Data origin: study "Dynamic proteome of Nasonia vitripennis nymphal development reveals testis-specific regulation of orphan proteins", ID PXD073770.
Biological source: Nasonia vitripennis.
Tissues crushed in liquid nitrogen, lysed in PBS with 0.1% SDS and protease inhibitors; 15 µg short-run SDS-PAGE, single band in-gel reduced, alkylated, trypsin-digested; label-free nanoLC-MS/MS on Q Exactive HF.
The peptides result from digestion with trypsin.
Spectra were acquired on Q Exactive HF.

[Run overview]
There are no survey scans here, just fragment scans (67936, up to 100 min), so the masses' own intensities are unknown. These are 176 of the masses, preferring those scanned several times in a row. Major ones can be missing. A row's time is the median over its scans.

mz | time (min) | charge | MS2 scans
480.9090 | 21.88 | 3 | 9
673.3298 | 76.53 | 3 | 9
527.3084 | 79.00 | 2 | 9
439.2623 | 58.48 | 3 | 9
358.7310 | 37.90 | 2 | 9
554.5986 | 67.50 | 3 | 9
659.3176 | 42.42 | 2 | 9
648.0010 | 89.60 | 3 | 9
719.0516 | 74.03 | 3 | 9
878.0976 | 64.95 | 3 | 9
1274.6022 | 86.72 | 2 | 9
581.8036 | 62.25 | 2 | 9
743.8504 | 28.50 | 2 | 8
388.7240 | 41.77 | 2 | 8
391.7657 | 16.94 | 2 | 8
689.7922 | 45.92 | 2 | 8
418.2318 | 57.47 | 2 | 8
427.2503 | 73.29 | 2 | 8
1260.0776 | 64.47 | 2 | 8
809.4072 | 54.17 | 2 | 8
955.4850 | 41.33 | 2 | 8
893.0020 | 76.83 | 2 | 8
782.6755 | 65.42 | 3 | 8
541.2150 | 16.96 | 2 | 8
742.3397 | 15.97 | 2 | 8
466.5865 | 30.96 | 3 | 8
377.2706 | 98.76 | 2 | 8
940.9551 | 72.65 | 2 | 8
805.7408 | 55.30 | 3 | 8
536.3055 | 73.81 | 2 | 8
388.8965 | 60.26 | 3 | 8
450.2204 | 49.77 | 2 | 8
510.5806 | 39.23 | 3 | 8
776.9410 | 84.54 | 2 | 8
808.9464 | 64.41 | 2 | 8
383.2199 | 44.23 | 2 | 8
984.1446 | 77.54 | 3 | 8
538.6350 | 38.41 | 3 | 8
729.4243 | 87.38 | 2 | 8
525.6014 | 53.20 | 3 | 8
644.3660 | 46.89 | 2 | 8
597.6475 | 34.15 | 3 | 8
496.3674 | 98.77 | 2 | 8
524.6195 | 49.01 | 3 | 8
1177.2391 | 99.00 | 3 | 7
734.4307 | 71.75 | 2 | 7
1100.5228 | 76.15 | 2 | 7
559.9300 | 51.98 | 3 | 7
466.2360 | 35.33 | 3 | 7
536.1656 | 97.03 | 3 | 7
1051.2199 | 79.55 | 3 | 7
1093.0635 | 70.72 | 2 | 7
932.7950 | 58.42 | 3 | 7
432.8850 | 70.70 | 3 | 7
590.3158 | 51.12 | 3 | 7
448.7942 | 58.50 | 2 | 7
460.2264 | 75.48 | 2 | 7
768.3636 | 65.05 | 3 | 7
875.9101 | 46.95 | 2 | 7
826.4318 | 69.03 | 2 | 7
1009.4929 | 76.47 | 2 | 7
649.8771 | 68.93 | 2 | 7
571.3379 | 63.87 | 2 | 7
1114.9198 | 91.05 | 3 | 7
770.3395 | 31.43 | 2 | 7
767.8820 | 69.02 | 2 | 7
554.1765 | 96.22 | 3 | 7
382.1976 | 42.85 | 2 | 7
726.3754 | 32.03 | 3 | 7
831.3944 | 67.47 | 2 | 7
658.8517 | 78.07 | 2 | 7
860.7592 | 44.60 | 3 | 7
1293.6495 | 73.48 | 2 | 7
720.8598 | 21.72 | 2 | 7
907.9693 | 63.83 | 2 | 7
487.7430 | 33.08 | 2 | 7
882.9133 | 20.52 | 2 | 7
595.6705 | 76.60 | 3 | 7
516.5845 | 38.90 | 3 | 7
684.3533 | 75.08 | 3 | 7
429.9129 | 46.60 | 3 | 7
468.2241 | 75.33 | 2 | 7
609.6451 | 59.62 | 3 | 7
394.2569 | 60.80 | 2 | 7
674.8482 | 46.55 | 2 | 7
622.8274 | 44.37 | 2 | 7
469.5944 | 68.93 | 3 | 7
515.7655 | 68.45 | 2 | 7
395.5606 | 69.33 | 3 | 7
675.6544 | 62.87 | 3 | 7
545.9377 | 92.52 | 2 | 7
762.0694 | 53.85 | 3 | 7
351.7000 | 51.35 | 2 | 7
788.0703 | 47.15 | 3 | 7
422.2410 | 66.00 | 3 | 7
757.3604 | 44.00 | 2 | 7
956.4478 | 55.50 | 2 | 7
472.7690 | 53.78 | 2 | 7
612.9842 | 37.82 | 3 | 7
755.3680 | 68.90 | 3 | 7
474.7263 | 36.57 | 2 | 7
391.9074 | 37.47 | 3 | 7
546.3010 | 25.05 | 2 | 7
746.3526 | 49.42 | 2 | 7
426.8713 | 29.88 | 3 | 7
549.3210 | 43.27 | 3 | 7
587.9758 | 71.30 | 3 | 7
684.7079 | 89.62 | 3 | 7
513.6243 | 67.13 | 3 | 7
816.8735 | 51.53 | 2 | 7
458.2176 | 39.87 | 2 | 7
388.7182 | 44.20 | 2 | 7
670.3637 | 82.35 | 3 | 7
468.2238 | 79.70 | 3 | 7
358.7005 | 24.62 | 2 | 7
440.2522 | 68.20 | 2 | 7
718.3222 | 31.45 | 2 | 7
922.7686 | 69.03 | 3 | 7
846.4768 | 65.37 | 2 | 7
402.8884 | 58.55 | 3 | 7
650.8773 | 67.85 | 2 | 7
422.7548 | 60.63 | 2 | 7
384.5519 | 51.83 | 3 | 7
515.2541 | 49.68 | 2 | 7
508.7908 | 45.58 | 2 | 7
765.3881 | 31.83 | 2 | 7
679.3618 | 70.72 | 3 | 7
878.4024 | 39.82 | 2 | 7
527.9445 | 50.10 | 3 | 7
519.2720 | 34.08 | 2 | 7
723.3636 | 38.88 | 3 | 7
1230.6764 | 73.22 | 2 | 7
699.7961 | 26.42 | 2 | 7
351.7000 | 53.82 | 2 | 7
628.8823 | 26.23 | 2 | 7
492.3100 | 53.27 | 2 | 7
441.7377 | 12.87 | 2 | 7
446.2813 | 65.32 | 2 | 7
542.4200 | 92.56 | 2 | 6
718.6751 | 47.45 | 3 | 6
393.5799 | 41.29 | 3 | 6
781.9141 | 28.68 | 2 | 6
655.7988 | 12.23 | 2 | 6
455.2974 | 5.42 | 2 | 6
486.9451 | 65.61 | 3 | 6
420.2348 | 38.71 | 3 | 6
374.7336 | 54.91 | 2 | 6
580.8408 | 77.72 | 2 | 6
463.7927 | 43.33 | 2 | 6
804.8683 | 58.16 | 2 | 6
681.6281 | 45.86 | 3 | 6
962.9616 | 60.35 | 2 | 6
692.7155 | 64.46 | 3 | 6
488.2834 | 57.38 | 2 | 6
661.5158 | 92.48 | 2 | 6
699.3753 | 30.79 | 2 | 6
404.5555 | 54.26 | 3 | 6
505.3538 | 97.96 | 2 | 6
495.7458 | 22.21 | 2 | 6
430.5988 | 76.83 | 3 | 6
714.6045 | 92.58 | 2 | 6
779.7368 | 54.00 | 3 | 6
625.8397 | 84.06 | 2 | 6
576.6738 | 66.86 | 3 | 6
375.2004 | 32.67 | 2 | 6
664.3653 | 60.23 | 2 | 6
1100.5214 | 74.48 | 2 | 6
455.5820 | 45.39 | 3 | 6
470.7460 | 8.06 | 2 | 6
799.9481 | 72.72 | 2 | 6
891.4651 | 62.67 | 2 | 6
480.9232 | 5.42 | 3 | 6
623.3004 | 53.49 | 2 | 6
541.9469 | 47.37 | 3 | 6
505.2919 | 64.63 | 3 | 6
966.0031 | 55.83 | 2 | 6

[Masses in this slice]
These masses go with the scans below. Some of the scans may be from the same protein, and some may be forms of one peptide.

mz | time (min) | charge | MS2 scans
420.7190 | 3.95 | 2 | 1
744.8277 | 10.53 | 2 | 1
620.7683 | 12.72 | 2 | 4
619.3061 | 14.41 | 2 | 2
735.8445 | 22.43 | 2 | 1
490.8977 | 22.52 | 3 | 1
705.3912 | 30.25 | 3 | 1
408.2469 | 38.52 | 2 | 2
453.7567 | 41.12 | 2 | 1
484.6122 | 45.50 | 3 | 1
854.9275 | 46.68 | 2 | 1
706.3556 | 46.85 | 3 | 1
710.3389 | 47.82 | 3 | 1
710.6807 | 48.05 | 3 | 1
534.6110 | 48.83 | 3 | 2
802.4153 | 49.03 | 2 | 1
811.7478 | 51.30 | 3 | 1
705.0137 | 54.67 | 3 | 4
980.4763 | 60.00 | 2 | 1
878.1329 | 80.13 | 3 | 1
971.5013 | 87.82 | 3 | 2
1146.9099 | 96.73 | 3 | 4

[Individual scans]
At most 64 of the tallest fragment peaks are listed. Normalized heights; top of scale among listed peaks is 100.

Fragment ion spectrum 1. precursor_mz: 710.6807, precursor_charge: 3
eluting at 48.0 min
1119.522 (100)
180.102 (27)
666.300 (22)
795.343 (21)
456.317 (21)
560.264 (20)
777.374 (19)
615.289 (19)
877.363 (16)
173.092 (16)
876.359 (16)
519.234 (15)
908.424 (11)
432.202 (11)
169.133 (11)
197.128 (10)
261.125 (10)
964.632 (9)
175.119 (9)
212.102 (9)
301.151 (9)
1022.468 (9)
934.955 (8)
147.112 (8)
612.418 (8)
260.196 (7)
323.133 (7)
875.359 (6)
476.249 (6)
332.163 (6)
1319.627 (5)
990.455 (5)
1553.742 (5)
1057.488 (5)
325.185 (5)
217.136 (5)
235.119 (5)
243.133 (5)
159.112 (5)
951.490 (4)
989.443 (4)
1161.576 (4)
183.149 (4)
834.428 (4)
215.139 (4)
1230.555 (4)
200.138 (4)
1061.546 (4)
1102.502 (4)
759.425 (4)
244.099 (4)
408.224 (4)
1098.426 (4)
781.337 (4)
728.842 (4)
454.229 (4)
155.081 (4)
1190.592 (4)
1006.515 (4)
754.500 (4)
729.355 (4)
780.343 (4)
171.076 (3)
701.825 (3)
Ions assigned:
147.112  y1
197.128  b2-64
260.196  y2
261.125  b2
332.163  b3
456.317  y4
728.842  y13(2+)
759.425  y7
777.374  y14(2+)
934.955  y17(2+)
1061.546  y10
1190.592  y11
1319.627  y12
1553.742  y14
Proposed sequence: LM(+15.99)AMIPHEESNTTSDPVIK via the M+1 peak
How sure: 0.99

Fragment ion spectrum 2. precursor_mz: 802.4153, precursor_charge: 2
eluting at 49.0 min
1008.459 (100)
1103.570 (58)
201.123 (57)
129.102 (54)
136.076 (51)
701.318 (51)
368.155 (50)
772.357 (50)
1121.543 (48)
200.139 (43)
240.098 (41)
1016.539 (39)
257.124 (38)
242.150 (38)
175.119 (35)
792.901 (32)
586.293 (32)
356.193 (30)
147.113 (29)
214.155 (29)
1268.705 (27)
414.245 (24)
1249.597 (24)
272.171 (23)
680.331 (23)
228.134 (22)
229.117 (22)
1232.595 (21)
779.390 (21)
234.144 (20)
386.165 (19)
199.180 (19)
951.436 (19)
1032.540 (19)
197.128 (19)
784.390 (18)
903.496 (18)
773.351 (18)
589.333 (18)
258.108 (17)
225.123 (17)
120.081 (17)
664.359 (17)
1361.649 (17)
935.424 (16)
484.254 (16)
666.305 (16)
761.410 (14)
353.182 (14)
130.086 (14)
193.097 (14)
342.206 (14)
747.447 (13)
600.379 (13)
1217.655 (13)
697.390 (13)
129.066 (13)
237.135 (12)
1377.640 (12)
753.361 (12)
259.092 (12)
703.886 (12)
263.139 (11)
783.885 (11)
Ions assigned:
120.081  Imm-F
129.102  y1-18
130.086  y1-17
147.113  y1
240.098  b2-18
258.108  b2
368.155  b3-18
386.165  b3
586.293  b5
600.379  y5
664.359  y12-17(2+)
666.305  b6-17
747.447  y6
792.901  p-17(2+)
1016.539  y9
1103.570  y10
Proposed sequence: EQQISPGDFPDLKK via the M+2 peak
How sure: 0.99

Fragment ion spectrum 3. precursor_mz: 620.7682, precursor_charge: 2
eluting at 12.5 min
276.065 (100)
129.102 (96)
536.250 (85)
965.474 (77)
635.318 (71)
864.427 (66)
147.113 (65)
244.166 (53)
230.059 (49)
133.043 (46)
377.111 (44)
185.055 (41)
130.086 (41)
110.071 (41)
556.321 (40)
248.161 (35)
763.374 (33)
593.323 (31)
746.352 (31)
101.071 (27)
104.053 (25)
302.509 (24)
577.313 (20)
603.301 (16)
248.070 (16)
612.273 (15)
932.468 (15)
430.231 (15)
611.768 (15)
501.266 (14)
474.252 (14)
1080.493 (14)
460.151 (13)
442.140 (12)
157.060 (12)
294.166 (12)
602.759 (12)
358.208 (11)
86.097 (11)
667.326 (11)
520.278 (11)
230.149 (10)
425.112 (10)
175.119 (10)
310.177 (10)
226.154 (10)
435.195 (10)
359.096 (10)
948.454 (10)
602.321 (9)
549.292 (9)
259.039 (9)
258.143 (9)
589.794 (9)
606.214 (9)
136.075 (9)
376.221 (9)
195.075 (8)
Ions assigned:
101.071  Imm-Q
129.102  y1-18
130.086  y1-17
133.043  a1
147.113  y1
230.149  y2-18
248.070  a2
248.161  y2
276.065  b2
358.208  y3-18
359.096  b3-18
376.221  y3
377.111  b3
430.231  TTQV internal
460.151  b4-18
536.250  y4
606.214  b5
611.768  p-18(2+)
612.273  p-18(2+) isotope
635.318  y5
746.352  y6-17
763.374  y6
864.427  y7
948.454  y8-17
965.474  y8
1080.493  y9
Proposed sequence: C(+57.02)DTTQVC(+57.02)QTK
How sure: 0.99

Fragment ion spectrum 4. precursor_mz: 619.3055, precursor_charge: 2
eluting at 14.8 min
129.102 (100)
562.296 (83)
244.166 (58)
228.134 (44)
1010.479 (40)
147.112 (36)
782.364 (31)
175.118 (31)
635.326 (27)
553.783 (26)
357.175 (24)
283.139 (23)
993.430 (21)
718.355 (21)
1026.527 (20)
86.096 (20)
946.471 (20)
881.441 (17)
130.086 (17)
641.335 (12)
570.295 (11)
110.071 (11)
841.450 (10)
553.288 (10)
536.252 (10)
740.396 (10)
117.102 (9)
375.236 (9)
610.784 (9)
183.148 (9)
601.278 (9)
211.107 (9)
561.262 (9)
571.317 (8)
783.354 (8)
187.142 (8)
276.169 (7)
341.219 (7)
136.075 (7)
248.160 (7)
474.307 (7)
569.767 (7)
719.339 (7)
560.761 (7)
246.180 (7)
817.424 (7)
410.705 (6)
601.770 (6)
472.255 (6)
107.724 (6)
Ions assigned:
129.102  y1-18
130.086  y1-17
147.112  y1
211.107  b2-17
228.134  b2
357.175  b3
560.761  y11-18(2+)
561.262  y11-17(2+)
569.767  y11(2+)
610.784  p-17(2+)
635.326  y7
782.364  y8
881.441  y9
1010.479  y10
Proposed sequence: VQEVM(+15.99)SSAATAK
How sure: 0.90
Another precursor seems to contribute: IPGQTVAHANTK, 2+, precursor 618.84. Ions: y2 248.160, y5 570.295, y6 641.335, y7 740.396, y8 841.450, y10 1026.527

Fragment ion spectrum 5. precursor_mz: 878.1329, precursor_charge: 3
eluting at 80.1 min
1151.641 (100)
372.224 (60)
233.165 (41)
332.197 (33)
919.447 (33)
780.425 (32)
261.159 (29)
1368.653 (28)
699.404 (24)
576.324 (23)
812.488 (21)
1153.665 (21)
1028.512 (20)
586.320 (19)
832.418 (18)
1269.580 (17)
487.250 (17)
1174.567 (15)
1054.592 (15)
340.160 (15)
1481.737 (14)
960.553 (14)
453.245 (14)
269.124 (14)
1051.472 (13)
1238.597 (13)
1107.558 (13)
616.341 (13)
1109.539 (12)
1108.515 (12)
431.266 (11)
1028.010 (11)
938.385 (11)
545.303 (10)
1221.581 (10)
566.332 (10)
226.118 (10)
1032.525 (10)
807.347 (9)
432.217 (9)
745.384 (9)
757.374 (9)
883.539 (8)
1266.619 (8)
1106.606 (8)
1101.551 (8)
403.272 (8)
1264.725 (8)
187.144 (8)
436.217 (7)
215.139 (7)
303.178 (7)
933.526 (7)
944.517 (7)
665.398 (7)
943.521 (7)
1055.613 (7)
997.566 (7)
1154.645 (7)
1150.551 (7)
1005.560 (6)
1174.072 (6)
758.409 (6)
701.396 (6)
Ions assigned:
226.118  PQ internal
233.165  a2
261.159  b2
269.124  PGN internal
332.197  b3
340.160  PGNA internal
372.224  y3
403.272  a4
431.266  b4
453.245  PGNAL internal
487.250  y4
566.332  PGNALI internal
576.324  y11(2+)
586.320  y5
699.404  y6
812.488  y7
997.566  y9
1054.592  y10
1101.551  y20(2+)
1151.641  y11
1264.725  y12
1269.580  b11
1368.653  b12
1481.737  b13
Proposed sequence: FIAVMYDDKEGVIPGNALIVDPQK
How sure: 0.90

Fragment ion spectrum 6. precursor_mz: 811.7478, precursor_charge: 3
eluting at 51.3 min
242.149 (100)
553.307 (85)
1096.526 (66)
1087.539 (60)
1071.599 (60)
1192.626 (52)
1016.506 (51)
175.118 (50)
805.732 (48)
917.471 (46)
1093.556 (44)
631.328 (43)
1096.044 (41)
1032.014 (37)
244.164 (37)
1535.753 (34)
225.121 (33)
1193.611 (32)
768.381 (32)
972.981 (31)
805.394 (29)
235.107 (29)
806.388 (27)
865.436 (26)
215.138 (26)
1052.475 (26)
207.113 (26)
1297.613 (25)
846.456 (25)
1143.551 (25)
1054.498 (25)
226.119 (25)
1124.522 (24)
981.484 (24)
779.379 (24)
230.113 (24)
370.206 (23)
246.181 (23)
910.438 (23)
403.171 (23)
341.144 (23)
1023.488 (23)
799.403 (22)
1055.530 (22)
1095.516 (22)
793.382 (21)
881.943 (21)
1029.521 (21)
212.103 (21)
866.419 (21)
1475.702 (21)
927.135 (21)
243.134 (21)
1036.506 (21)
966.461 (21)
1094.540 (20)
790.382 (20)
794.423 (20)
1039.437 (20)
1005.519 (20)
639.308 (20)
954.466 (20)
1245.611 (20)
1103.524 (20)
Ions assigned: no ion series assigned
Proposed sequence: unidentified

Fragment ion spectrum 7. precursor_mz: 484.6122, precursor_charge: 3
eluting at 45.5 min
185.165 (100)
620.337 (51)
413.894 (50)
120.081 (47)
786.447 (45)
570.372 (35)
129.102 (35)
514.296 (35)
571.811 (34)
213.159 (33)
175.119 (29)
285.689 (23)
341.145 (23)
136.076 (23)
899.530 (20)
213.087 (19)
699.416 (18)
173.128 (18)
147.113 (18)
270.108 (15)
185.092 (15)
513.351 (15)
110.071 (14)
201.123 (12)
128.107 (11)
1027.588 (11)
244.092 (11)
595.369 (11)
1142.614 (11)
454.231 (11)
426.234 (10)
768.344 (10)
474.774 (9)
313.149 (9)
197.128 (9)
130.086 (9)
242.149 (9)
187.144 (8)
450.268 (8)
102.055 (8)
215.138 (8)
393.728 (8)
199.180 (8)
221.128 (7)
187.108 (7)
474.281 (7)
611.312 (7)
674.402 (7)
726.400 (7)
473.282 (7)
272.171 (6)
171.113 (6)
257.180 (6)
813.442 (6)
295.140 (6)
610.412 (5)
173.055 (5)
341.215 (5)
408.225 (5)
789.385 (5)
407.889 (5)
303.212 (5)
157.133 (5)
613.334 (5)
Ions assigned:
102.055  Imm-E
173.055  DG internal
173.128  LS-28 internal
175.119  y1
185.092  PD-28 internal
185.165  a2
197.128  VP internal
201.123  LS internal
213.087  PD internal
213.159  b2
242.149  GAL internal
244.092  DGA internal
257.180  y4(2+)
270.108  PDG internal
285.689  y5(2+)
303.212  y2
341.145  PDGA internal
393.728  y7(2+)
413.894  y12(3+)
450.268  y8(2+)
454.231  PDGAL internal
513.351  y4
514.296  y10(2+)
570.372  y5
571.811  y11(2+)
620.337  y12(2+)
699.416  y6
786.447  y7
899.530  y8
1027.588  y10
1142.614  y11
Proposed sequence: LVPDGALSEGPLKR
How sure: 0.99

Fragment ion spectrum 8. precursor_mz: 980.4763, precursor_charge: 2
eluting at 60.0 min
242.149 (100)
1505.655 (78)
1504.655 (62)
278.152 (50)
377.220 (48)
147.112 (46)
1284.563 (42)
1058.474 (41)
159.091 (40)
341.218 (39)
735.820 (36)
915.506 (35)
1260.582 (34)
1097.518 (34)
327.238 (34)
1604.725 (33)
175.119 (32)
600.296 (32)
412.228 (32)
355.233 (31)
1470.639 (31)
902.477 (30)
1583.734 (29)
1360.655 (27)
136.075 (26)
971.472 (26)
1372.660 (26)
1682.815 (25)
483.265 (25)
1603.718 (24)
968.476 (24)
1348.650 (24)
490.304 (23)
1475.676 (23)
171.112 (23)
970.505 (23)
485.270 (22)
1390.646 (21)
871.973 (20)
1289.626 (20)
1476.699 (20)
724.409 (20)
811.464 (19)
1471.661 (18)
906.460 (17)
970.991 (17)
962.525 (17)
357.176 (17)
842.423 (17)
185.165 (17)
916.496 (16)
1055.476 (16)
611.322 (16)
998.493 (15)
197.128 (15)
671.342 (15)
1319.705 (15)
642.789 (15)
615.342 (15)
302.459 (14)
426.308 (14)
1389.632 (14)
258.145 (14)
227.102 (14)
Ions assigned:
147.112  y1
159.091  Imm-W
278.152  y2
357.176  GEGI internal
377.220  y3
485.270  b5
490.304  y4
600.296  b6
642.789  b13(2+)
671.342  b7
735.820  b14(2+)
902.477  y7
971.472  p-18(2+)
1058.474  b11
1284.563  b13
1289.626  y11
1360.655  y12
1470.639  b14
1475.676  y13
1583.734  b15
1682.815  b16
Proposed sequence: KGEGIDAGSNEPEWIVMK
How sure: 0.99

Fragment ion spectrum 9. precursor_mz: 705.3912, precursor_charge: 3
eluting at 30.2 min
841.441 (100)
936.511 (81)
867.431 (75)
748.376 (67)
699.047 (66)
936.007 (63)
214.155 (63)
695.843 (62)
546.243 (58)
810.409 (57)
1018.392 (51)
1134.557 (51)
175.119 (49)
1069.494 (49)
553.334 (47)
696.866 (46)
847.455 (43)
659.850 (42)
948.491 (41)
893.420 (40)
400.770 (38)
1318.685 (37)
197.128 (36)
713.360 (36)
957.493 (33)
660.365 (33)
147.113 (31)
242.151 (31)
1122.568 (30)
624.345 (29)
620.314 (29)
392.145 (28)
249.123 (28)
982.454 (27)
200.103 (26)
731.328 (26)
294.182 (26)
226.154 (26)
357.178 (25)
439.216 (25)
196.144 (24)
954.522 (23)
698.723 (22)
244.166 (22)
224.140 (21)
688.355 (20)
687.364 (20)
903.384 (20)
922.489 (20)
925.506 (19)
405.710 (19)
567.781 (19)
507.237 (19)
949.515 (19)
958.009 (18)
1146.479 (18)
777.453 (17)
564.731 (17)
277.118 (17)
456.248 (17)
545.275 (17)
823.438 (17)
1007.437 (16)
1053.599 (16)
Ions assigned: no ion series assigned
Proposed sequence: no peptide assigned

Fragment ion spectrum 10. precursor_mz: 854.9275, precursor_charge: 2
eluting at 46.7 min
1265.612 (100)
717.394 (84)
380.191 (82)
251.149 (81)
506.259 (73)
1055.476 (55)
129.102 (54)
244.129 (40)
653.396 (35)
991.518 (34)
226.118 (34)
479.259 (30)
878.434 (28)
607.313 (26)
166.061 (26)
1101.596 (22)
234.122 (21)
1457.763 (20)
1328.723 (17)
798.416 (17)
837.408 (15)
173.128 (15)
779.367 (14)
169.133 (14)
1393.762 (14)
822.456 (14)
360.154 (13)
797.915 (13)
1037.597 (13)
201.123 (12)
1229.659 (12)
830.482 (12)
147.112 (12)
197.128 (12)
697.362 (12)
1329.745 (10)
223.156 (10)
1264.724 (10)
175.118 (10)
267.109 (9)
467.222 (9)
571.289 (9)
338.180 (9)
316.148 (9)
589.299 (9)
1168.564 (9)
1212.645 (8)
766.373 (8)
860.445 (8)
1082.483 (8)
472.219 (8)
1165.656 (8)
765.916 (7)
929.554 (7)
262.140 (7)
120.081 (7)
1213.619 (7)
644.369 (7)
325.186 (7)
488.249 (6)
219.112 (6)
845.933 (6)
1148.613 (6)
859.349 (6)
Ions assigned:
173.128  a2
175.118  y1
201.123  b2
316.148  b3
338.180  y2
467.222  y3
697.362  y11(2+)
859.349  y6
1055.476  y8
1168.564  y9
1265.612  y10
Proposed sequence: SLDKPLPVYNDEYR
How sure: 0.99

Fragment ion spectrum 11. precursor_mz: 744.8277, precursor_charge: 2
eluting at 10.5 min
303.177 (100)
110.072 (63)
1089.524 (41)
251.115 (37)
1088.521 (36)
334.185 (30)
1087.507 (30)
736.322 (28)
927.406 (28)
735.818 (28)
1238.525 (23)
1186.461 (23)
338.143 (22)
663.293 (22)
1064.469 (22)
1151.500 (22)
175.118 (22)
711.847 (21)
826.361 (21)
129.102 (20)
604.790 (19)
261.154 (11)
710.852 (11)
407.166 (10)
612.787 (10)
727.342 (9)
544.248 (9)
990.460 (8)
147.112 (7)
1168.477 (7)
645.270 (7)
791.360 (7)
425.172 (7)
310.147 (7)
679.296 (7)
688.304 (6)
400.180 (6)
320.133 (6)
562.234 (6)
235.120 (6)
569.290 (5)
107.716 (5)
Ions assigned:
110.072  Imm-H
175.118  y1
251.115  b2
303.177  y2
310.147  a3
320.133  b3-18
338.143  b3
407.166  b4-18
425.172  b4
562.234  b5
645.270  b6-18
663.293  b6
679.296  y12-18(2+)
688.304  y12(2+)
735.818  p-18(2+)
736.322  p-17(2+)
826.361  b7
927.406  y8
1064.469  y9
1151.500  y10
1168.477  b11-18
1186.461  b11
1238.525  y11
Proposed sequence: (+42.01)-AHSSHTYGSTDQR
How sure: 0.99

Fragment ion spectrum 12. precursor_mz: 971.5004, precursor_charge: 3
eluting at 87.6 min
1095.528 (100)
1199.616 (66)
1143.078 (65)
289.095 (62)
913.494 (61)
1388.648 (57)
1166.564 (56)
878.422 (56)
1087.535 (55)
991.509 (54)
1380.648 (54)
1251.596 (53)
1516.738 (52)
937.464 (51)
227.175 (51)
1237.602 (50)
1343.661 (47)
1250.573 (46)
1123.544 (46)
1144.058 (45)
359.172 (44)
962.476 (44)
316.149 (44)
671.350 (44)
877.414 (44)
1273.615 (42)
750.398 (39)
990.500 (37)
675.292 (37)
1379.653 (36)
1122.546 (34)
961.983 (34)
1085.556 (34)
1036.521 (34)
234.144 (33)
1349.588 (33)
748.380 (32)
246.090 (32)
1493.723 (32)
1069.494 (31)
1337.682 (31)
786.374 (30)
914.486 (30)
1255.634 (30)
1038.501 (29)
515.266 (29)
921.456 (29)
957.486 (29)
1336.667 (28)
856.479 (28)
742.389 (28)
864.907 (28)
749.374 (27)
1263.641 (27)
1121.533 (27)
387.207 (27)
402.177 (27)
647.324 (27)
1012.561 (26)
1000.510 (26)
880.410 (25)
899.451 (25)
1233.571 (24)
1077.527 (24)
Ions assigned:
227.175  b2
387.207  b3
402.177  IC(+57.02)Q internal
515.266  b4
671.350  y5
786.374  y6
899.451  y7
913.494  b15(2+)
1000.510  y8
1085.556  y18(2+)
1087.535  y9
1143.078  y19(2+)
1199.616  y20(2+)
1255.634  y10-18
1263.641  y21(2+)
1273.615  y10
1343.661  y22(2+)
1388.648  y11
1516.738  y12
Proposed sequence: LIC(+57.02)QIDVNVDLIKDWSTLDYYVAR
How sure: 0.99

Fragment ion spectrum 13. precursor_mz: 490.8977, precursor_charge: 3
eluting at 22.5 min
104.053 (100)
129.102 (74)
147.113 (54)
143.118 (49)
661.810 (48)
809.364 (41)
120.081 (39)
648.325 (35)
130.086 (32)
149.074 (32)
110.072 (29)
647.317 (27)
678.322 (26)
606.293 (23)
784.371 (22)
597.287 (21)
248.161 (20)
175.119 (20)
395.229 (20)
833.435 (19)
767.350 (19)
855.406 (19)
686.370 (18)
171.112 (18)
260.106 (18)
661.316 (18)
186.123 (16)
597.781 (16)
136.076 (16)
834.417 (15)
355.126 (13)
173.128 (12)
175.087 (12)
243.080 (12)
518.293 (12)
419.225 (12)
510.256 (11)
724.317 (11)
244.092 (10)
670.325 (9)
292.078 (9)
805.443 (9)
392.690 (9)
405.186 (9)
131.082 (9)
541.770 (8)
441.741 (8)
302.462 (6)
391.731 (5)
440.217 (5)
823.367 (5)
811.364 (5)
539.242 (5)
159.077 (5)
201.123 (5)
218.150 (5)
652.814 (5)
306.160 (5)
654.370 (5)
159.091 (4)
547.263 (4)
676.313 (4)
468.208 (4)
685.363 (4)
Ions assigned:
104.053  Imm-M
110.072  Imm-H
120.081  Imm-F
129.102  y1-18
130.086  y1-17
147.113  y1
243.080  b2-17
244.092  EN internal
248.161  y2
260.106  b2
392.690  y6(2+)
395.229  y3
510.256  y4
541.770  y9(2+)
597.287  y10-18(2+)
597.781  y10-17(2+)
606.293  y10(2+)
647.317  y5
661.316  y11-18(2+)
661.810  y11-17(2+)
670.325  y11(2+)
767.350  y6-17
784.371  y6
855.406  y7
Proposed sequence: MQENLAHHDFTK
How sure: 0.99

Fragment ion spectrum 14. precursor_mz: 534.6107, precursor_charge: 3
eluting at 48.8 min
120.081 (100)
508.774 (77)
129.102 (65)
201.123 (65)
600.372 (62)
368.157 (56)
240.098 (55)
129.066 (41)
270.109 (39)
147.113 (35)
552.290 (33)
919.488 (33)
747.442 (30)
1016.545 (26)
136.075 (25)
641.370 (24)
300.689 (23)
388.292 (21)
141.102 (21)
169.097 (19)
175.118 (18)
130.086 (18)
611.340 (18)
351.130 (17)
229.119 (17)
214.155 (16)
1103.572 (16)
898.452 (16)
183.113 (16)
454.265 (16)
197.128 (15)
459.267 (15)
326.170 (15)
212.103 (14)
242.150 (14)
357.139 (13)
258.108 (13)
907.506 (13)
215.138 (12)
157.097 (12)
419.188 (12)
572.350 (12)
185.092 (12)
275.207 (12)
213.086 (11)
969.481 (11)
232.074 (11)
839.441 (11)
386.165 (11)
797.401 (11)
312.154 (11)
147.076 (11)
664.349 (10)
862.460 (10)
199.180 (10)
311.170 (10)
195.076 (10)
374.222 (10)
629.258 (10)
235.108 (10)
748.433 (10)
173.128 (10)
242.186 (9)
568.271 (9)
Ions assigned:
120.081  Imm-F
129.102  y1-18
130.086  y1-17
147.113  y1
157.097  SP-28 internal
173.128  IS-28 internal
183.113  IS-18 internal
185.092  SP internal
201.123  IS internal
213.086  PD internal
214.155  QI-28 internal
229.119  DL internal
240.098  b2-18
242.150  QI internal
242.186  LK internal
258.108  b2
270.109  PGD internal
275.207  y2
300.689  y5(2+)
326.170  PDL internal
357.139  SPGD internal
368.157  b3-18
374.222  y6(2+)
386.165  b3
388.292  y3
454.265  PDLK internal
508.774  y9(2+)
552.290  y10(2+)
568.271  b5-18
600.372  y5
629.258  PGDFPD internal
664.349  y12-17(2+)
747.442  y6
862.460  y7
919.488  y8
1016.545  y9
1103.572  y10
Proposed sequence: EQQISPGDFPDLKK
How sure: 0.99

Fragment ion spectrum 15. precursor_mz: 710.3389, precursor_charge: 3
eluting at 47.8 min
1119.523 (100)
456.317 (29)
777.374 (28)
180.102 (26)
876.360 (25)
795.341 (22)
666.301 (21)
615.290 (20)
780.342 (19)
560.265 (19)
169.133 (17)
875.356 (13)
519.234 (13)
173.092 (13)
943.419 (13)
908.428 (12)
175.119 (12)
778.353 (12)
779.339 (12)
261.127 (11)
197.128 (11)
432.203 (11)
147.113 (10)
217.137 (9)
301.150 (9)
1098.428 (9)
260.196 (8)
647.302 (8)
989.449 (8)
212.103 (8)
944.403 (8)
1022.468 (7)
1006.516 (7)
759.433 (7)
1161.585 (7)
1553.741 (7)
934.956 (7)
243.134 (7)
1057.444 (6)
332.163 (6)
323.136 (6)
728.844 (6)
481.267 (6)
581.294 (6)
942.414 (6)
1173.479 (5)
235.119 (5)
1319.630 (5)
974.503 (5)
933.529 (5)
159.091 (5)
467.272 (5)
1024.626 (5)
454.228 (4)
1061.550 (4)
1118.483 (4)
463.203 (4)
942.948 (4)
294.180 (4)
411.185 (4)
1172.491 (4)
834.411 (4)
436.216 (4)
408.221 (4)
Ions assigned:
147.113  y1
197.128  b2-64
260.196  y2
261.127  b2
332.163  b3
456.317  y4
463.203  b4
728.844  y13(2+)
777.374  y14(2+)
934.956  y17(2+)
1061.550  y10
1319.630  y12
1553.741  y14
Proposed sequence: LM(+15.99)AMIPHEESNTTSDPVIK
How sure: 0.90

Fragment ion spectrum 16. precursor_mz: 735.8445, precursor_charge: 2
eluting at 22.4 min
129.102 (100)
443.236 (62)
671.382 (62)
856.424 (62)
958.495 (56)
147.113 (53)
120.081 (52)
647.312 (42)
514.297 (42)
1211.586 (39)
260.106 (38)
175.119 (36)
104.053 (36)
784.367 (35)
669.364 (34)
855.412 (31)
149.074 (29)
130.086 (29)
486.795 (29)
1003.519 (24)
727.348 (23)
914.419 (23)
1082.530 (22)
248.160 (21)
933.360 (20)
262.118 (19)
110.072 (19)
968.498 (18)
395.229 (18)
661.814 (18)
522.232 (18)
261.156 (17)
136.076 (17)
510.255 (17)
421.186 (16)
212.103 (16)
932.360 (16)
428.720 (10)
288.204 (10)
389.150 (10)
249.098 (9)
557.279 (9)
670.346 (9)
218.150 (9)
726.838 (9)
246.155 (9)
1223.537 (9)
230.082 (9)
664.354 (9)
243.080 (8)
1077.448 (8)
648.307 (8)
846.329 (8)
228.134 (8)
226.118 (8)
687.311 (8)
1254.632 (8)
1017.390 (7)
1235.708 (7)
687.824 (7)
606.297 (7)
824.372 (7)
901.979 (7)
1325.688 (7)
The same neutral mass as scan 13, at another charge and at about the same time. Recurring here: scan 13's y1, y2, y3, y4, y5, y6, y7 and y10(2+).
Ions assigned:
104.053  Imm-M
110.072  Imm-H
120.081  Imm-F
129.102  y1-18
130.086  y1-17
147.113  y1
243.080  b2-17
248.160  y2
260.106  b2
389.150  b3
395.229  y3
510.255  y4
606.297  y10(2+)
647.312  y5
661.814  y11-17(2+)
687.311  b6
726.838  p-18(2+)
784.367  y6
824.372  b7
855.412  y7
968.498  y8
1082.530  y9
1211.586  y10
1223.537  b10
Proposed sequence: MQENLAHHDFTK
How sure: 0.99

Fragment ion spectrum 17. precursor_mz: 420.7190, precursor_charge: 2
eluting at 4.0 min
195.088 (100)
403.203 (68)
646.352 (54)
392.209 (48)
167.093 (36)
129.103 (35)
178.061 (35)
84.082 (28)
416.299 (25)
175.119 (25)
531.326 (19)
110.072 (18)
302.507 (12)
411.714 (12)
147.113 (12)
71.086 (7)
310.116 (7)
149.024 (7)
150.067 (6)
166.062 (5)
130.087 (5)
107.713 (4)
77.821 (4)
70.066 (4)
Ions assigned:
84.082  Imm-K-17
110.072  Imm-H
167.093  a2
175.119  y1
195.088  b2
310.116  b3
392.209  y6(2+)
411.714  p-18(2+)
416.299  y3
531.326  y4
646.352  y5
Proposed sequence: GHDDKIR
How sure: 0.99

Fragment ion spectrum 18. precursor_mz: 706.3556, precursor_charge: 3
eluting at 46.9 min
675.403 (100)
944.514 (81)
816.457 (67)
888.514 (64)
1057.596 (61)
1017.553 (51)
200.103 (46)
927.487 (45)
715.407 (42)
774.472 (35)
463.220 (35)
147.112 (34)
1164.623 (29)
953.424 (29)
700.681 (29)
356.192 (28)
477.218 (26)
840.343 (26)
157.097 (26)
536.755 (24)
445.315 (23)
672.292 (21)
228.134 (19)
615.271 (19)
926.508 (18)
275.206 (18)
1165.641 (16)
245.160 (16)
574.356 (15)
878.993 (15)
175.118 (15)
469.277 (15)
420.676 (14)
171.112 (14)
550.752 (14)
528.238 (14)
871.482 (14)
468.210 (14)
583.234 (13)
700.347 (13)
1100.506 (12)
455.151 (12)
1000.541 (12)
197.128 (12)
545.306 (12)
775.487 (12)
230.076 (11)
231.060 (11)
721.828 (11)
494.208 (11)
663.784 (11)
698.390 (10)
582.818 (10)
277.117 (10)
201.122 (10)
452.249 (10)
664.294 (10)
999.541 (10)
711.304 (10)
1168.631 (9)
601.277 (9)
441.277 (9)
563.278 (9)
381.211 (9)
Ions assigned:
147.112  y1
171.112  GL internal
201.122  VT internal
231.060  b2
275.206  y2
277.117  FE internal
420.676  b7(2+)
445.315  y4
455.151  b4
468.210  b8-18(2+)
477.218  b8(2+)
550.752  b9(2+)
574.356  y5
582.818  y10(2+)
615.271  b10(2+)
663.784  b11-17(2+)
672.292  b11(2+)
675.403  y6
700.347  p-18(3+)
700.681  p-17(3+)
711.304  b6
721.828  b12(2+)
774.472  y7
840.343  b7
871.482  y8-17
888.514  y8
953.424  b8
999.541  y9-18
1000.541  y9-17
1017.553  y9
1100.506  b9
1164.623  y10
Proposed sequence: DDSHKQELFENVTEGLKK
How sure: 0.99
Another precursor seems to contribute: GVAQIQTGLNNAVK, 2+, precursor 706.90. Ions: b2 157.097, b3 228.134, b4 356.192, b5 469.277, y5 545.306, y7 715.407, y8 816.457, y9 944.514, y10 1057.596

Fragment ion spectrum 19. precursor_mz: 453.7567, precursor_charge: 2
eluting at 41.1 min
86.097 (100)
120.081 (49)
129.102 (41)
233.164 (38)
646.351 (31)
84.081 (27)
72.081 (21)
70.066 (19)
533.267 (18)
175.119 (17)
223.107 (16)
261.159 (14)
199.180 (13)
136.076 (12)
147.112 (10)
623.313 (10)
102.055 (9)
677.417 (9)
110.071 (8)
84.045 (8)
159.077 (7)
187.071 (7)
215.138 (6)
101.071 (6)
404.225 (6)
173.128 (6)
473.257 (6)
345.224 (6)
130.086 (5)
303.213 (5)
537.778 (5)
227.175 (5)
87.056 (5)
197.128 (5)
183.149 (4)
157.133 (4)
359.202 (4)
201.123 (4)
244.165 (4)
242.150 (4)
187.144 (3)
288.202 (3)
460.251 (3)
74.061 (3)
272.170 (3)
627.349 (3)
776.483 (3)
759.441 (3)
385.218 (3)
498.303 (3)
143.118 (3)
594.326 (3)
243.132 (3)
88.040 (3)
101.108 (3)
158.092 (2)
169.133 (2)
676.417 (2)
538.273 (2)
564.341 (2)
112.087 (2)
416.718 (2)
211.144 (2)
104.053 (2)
Ions assigned:
74.061  Imm-T
84.045  Imm-E-18
86.097  Imm-L/I
101.071  Imm-Q
102.055  Imm-E
112.087  Imm-R-17
120.081  Imm-F
158.092  y1-17
175.119  y1
199.180  LI-28 internal
215.138  IE-28 internal
227.175  LI internal
233.164  a2
243.132  IE internal
261.159  b2
404.225  y3
533.267  y4
646.351  y5
759.441  y6
Proposed sequence: FLIEQTR
How sure: 0.98

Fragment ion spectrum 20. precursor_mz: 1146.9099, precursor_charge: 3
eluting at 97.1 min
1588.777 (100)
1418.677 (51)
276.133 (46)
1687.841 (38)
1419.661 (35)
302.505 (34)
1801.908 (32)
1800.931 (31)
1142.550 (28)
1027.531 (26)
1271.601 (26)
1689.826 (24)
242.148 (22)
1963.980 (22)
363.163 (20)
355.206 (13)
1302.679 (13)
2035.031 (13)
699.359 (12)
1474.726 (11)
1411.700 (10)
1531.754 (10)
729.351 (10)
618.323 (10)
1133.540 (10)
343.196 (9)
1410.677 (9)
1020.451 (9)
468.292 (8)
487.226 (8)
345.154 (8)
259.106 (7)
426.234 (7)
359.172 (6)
Ions assigned: no ion series assigned
Proposed sequence: unassigned

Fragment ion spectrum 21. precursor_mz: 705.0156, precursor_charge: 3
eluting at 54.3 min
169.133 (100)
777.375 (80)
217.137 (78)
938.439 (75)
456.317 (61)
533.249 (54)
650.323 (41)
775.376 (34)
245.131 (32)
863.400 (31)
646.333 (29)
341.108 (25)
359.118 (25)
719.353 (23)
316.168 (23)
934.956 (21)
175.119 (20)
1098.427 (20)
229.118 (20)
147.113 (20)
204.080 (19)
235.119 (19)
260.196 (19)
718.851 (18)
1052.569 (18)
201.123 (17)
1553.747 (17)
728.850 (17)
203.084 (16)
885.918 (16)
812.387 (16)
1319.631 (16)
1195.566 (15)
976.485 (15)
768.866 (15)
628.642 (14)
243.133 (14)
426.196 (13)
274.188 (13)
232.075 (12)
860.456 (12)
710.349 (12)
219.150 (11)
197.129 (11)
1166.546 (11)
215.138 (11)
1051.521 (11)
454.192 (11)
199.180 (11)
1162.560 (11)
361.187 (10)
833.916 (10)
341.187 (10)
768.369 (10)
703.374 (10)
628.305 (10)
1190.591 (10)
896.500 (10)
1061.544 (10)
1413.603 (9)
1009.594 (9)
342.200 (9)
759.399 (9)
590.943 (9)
Relative to scan 15, the neutral mass is about 15.97 Da lighter. Recurring here: that scan's y2, y4, y10, y12, y13(2+), y14, y14(2+) and y17(2+).
Ions assigned:
147.113  y1
217.137  a2
245.131  b2
260.196  y2
316.168  b3
456.317  y4
728.850  y13(2+)
768.369  y14-18(2+)
768.866  y14-17(2+)
777.375  y14(2+)
833.916  y15(2+)
934.956  y17(2+)
1061.544  y10
1190.591  y11
1319.631  y12
1553.747  y14
Proposed sequence: LMAMIPHEESNTTSDPVIK
How sure: 0.99
Another precursor seems to contribute: VFNAIC(+57.02)SQVDVR, 2+, precursor 704.35. Ions: y1 175.119, y2 274.188, b3 361.187, y6 703.374, y7 863.400, y8 976.485

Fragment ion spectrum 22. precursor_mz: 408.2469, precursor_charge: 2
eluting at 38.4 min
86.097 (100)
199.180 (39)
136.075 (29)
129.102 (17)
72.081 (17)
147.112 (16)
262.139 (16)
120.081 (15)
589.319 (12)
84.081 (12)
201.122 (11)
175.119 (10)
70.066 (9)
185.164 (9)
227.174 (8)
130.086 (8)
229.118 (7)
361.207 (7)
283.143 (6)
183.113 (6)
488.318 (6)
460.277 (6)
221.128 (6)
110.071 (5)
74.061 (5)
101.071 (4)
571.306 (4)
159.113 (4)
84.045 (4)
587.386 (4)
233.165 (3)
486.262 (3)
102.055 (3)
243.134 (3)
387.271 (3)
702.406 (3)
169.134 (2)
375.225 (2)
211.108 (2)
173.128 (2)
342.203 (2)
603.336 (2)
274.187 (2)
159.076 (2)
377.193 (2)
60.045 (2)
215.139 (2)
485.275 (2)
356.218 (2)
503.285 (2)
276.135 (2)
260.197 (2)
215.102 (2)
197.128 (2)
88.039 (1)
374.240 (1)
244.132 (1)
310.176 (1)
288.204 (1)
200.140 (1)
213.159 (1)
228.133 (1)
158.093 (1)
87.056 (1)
Ions assigned:
72.081  Imm-V
84.045  Imm-E-18
84.081  Imm-K-17
86.097  Imm-L/I
88.039  Imm-D
102.055  Imm-E
129.102  y1-18
130.086  y1-17
147.112  y1
199.180  a2
201.122  EV-28 internal
211.108  EV-18 internal
215.102  VD internal
215.139  LE-28 internal
227.174  b2
229.118  EV internal
243.134  LE internal
244.132  y2-18
262.139  y2
342.203  LEV internal
356.218  b3
361.207  y3
460.277  y4
571.306  y5-18
589.319  y5
702.406  y6
Proposed sequence: LLEVVDK
How sure: 0.99

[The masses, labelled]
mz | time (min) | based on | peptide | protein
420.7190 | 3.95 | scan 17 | GHDDKIR | Achaete scute target 1 (A0A7M7QZ20)
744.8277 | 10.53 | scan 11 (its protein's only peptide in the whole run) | (+42.01)-AHSSHTYGSTDQR | t-SNARE coiled-coil homology domain-containing protein (A0A7M7H348) (rests on one peptide)
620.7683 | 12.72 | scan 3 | C(+57.02)DTTQVC(+57.02)QTK | Choline transporter-like protein (A0A7M7LJ67)
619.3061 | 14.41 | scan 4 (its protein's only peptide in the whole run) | VQEVM(+15.99)SSAATAK | CCHC-type domain-containing protein (A0A7M7LKW9) (rests on one peptide)
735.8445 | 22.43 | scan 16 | MQENLAHHDFTK | Achaete scute target 1 (A0A7M7QZ20)
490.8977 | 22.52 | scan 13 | MQENLAHHDFTK | Achaete scute target 1 (A0A7M7QZ20)
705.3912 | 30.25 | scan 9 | unlabelled | -
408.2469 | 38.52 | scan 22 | LLEVVDK | Achaete scute target 1 (A0A7M7QZ20)
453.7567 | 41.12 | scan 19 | FLIEQTR | La protein homolog (A0A7M7IYU5)
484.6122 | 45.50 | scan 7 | LVPDGALSEGPLKR | Choline transporter-like protein (A0A7M7LJ67)
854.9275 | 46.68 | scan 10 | SLDKPLPVYNDEYR | La protein homolog (A0A7M7IYU5)
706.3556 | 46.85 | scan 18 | DDSHKQELFENVTEGLKK | Achaete scute target 1 (A0A7M7QZ20)
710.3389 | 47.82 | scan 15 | LM(+15.99)AMIPHEESNTTSDPVIK | Achaete scute target 1 (A0A7M7QZ20)
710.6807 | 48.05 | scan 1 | LM(+15.99)AMIPHEESNTTSDPVIK via the M+1 peak | Achaete scute target 1 (A0A7M7QZ20)
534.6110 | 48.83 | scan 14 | EQQISPGDFPDLKK | Achaete scute target 1 (A0A7M7QZ20)
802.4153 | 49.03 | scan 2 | EQQISPGDFPDLKK via the M+2 peak | Achaete scute target 1 (A0A7M7QZ20)
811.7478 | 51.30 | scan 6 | unlabelled | -
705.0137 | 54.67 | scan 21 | LMAMIPHEESNTTSDPVIK | Achaete scute target 1 (A0A7M7QZ20)
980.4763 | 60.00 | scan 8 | KGEGIDAGSNEPEWIVMK | Achaete scute target 1 (A0A7M7QZ20)
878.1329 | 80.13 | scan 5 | FIAVMYDDKEGVIPGNALIVDPQK | Achaete scute target 1 (A0A7M7QZ20)
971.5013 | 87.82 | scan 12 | LIC(+57.02)QIDVNVDLIKDWSTLDYYVAR | Choline transporter-like protein (A0A7M7LJ67)
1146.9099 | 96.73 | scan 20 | unlabelled | -

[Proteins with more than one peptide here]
- Scans 1, 2, 5, 8, 13, 14, 15, 16, 17, 18, 21 and 22: 8 peptides of Achaete scute target 1 (A0A7M7QZ20). These scans cover residues 8-25, 95-118, 207-213, 343-368, 376-382, 391-409 and 427-444 of its 538 residues.
- Scans 3, 7 and 12: 3 peptides of Choline transporter-like protein (A0A7M7LJ67). These scans cover residues 17-30, 102-111 and 136-159 of its 664 residues.
- Scans 10 and 19: 2 peptides of La protein homolog (100121050, A0A7M7IYU5). These scans cover residues 89-95 and 144-157 of its 414 residues.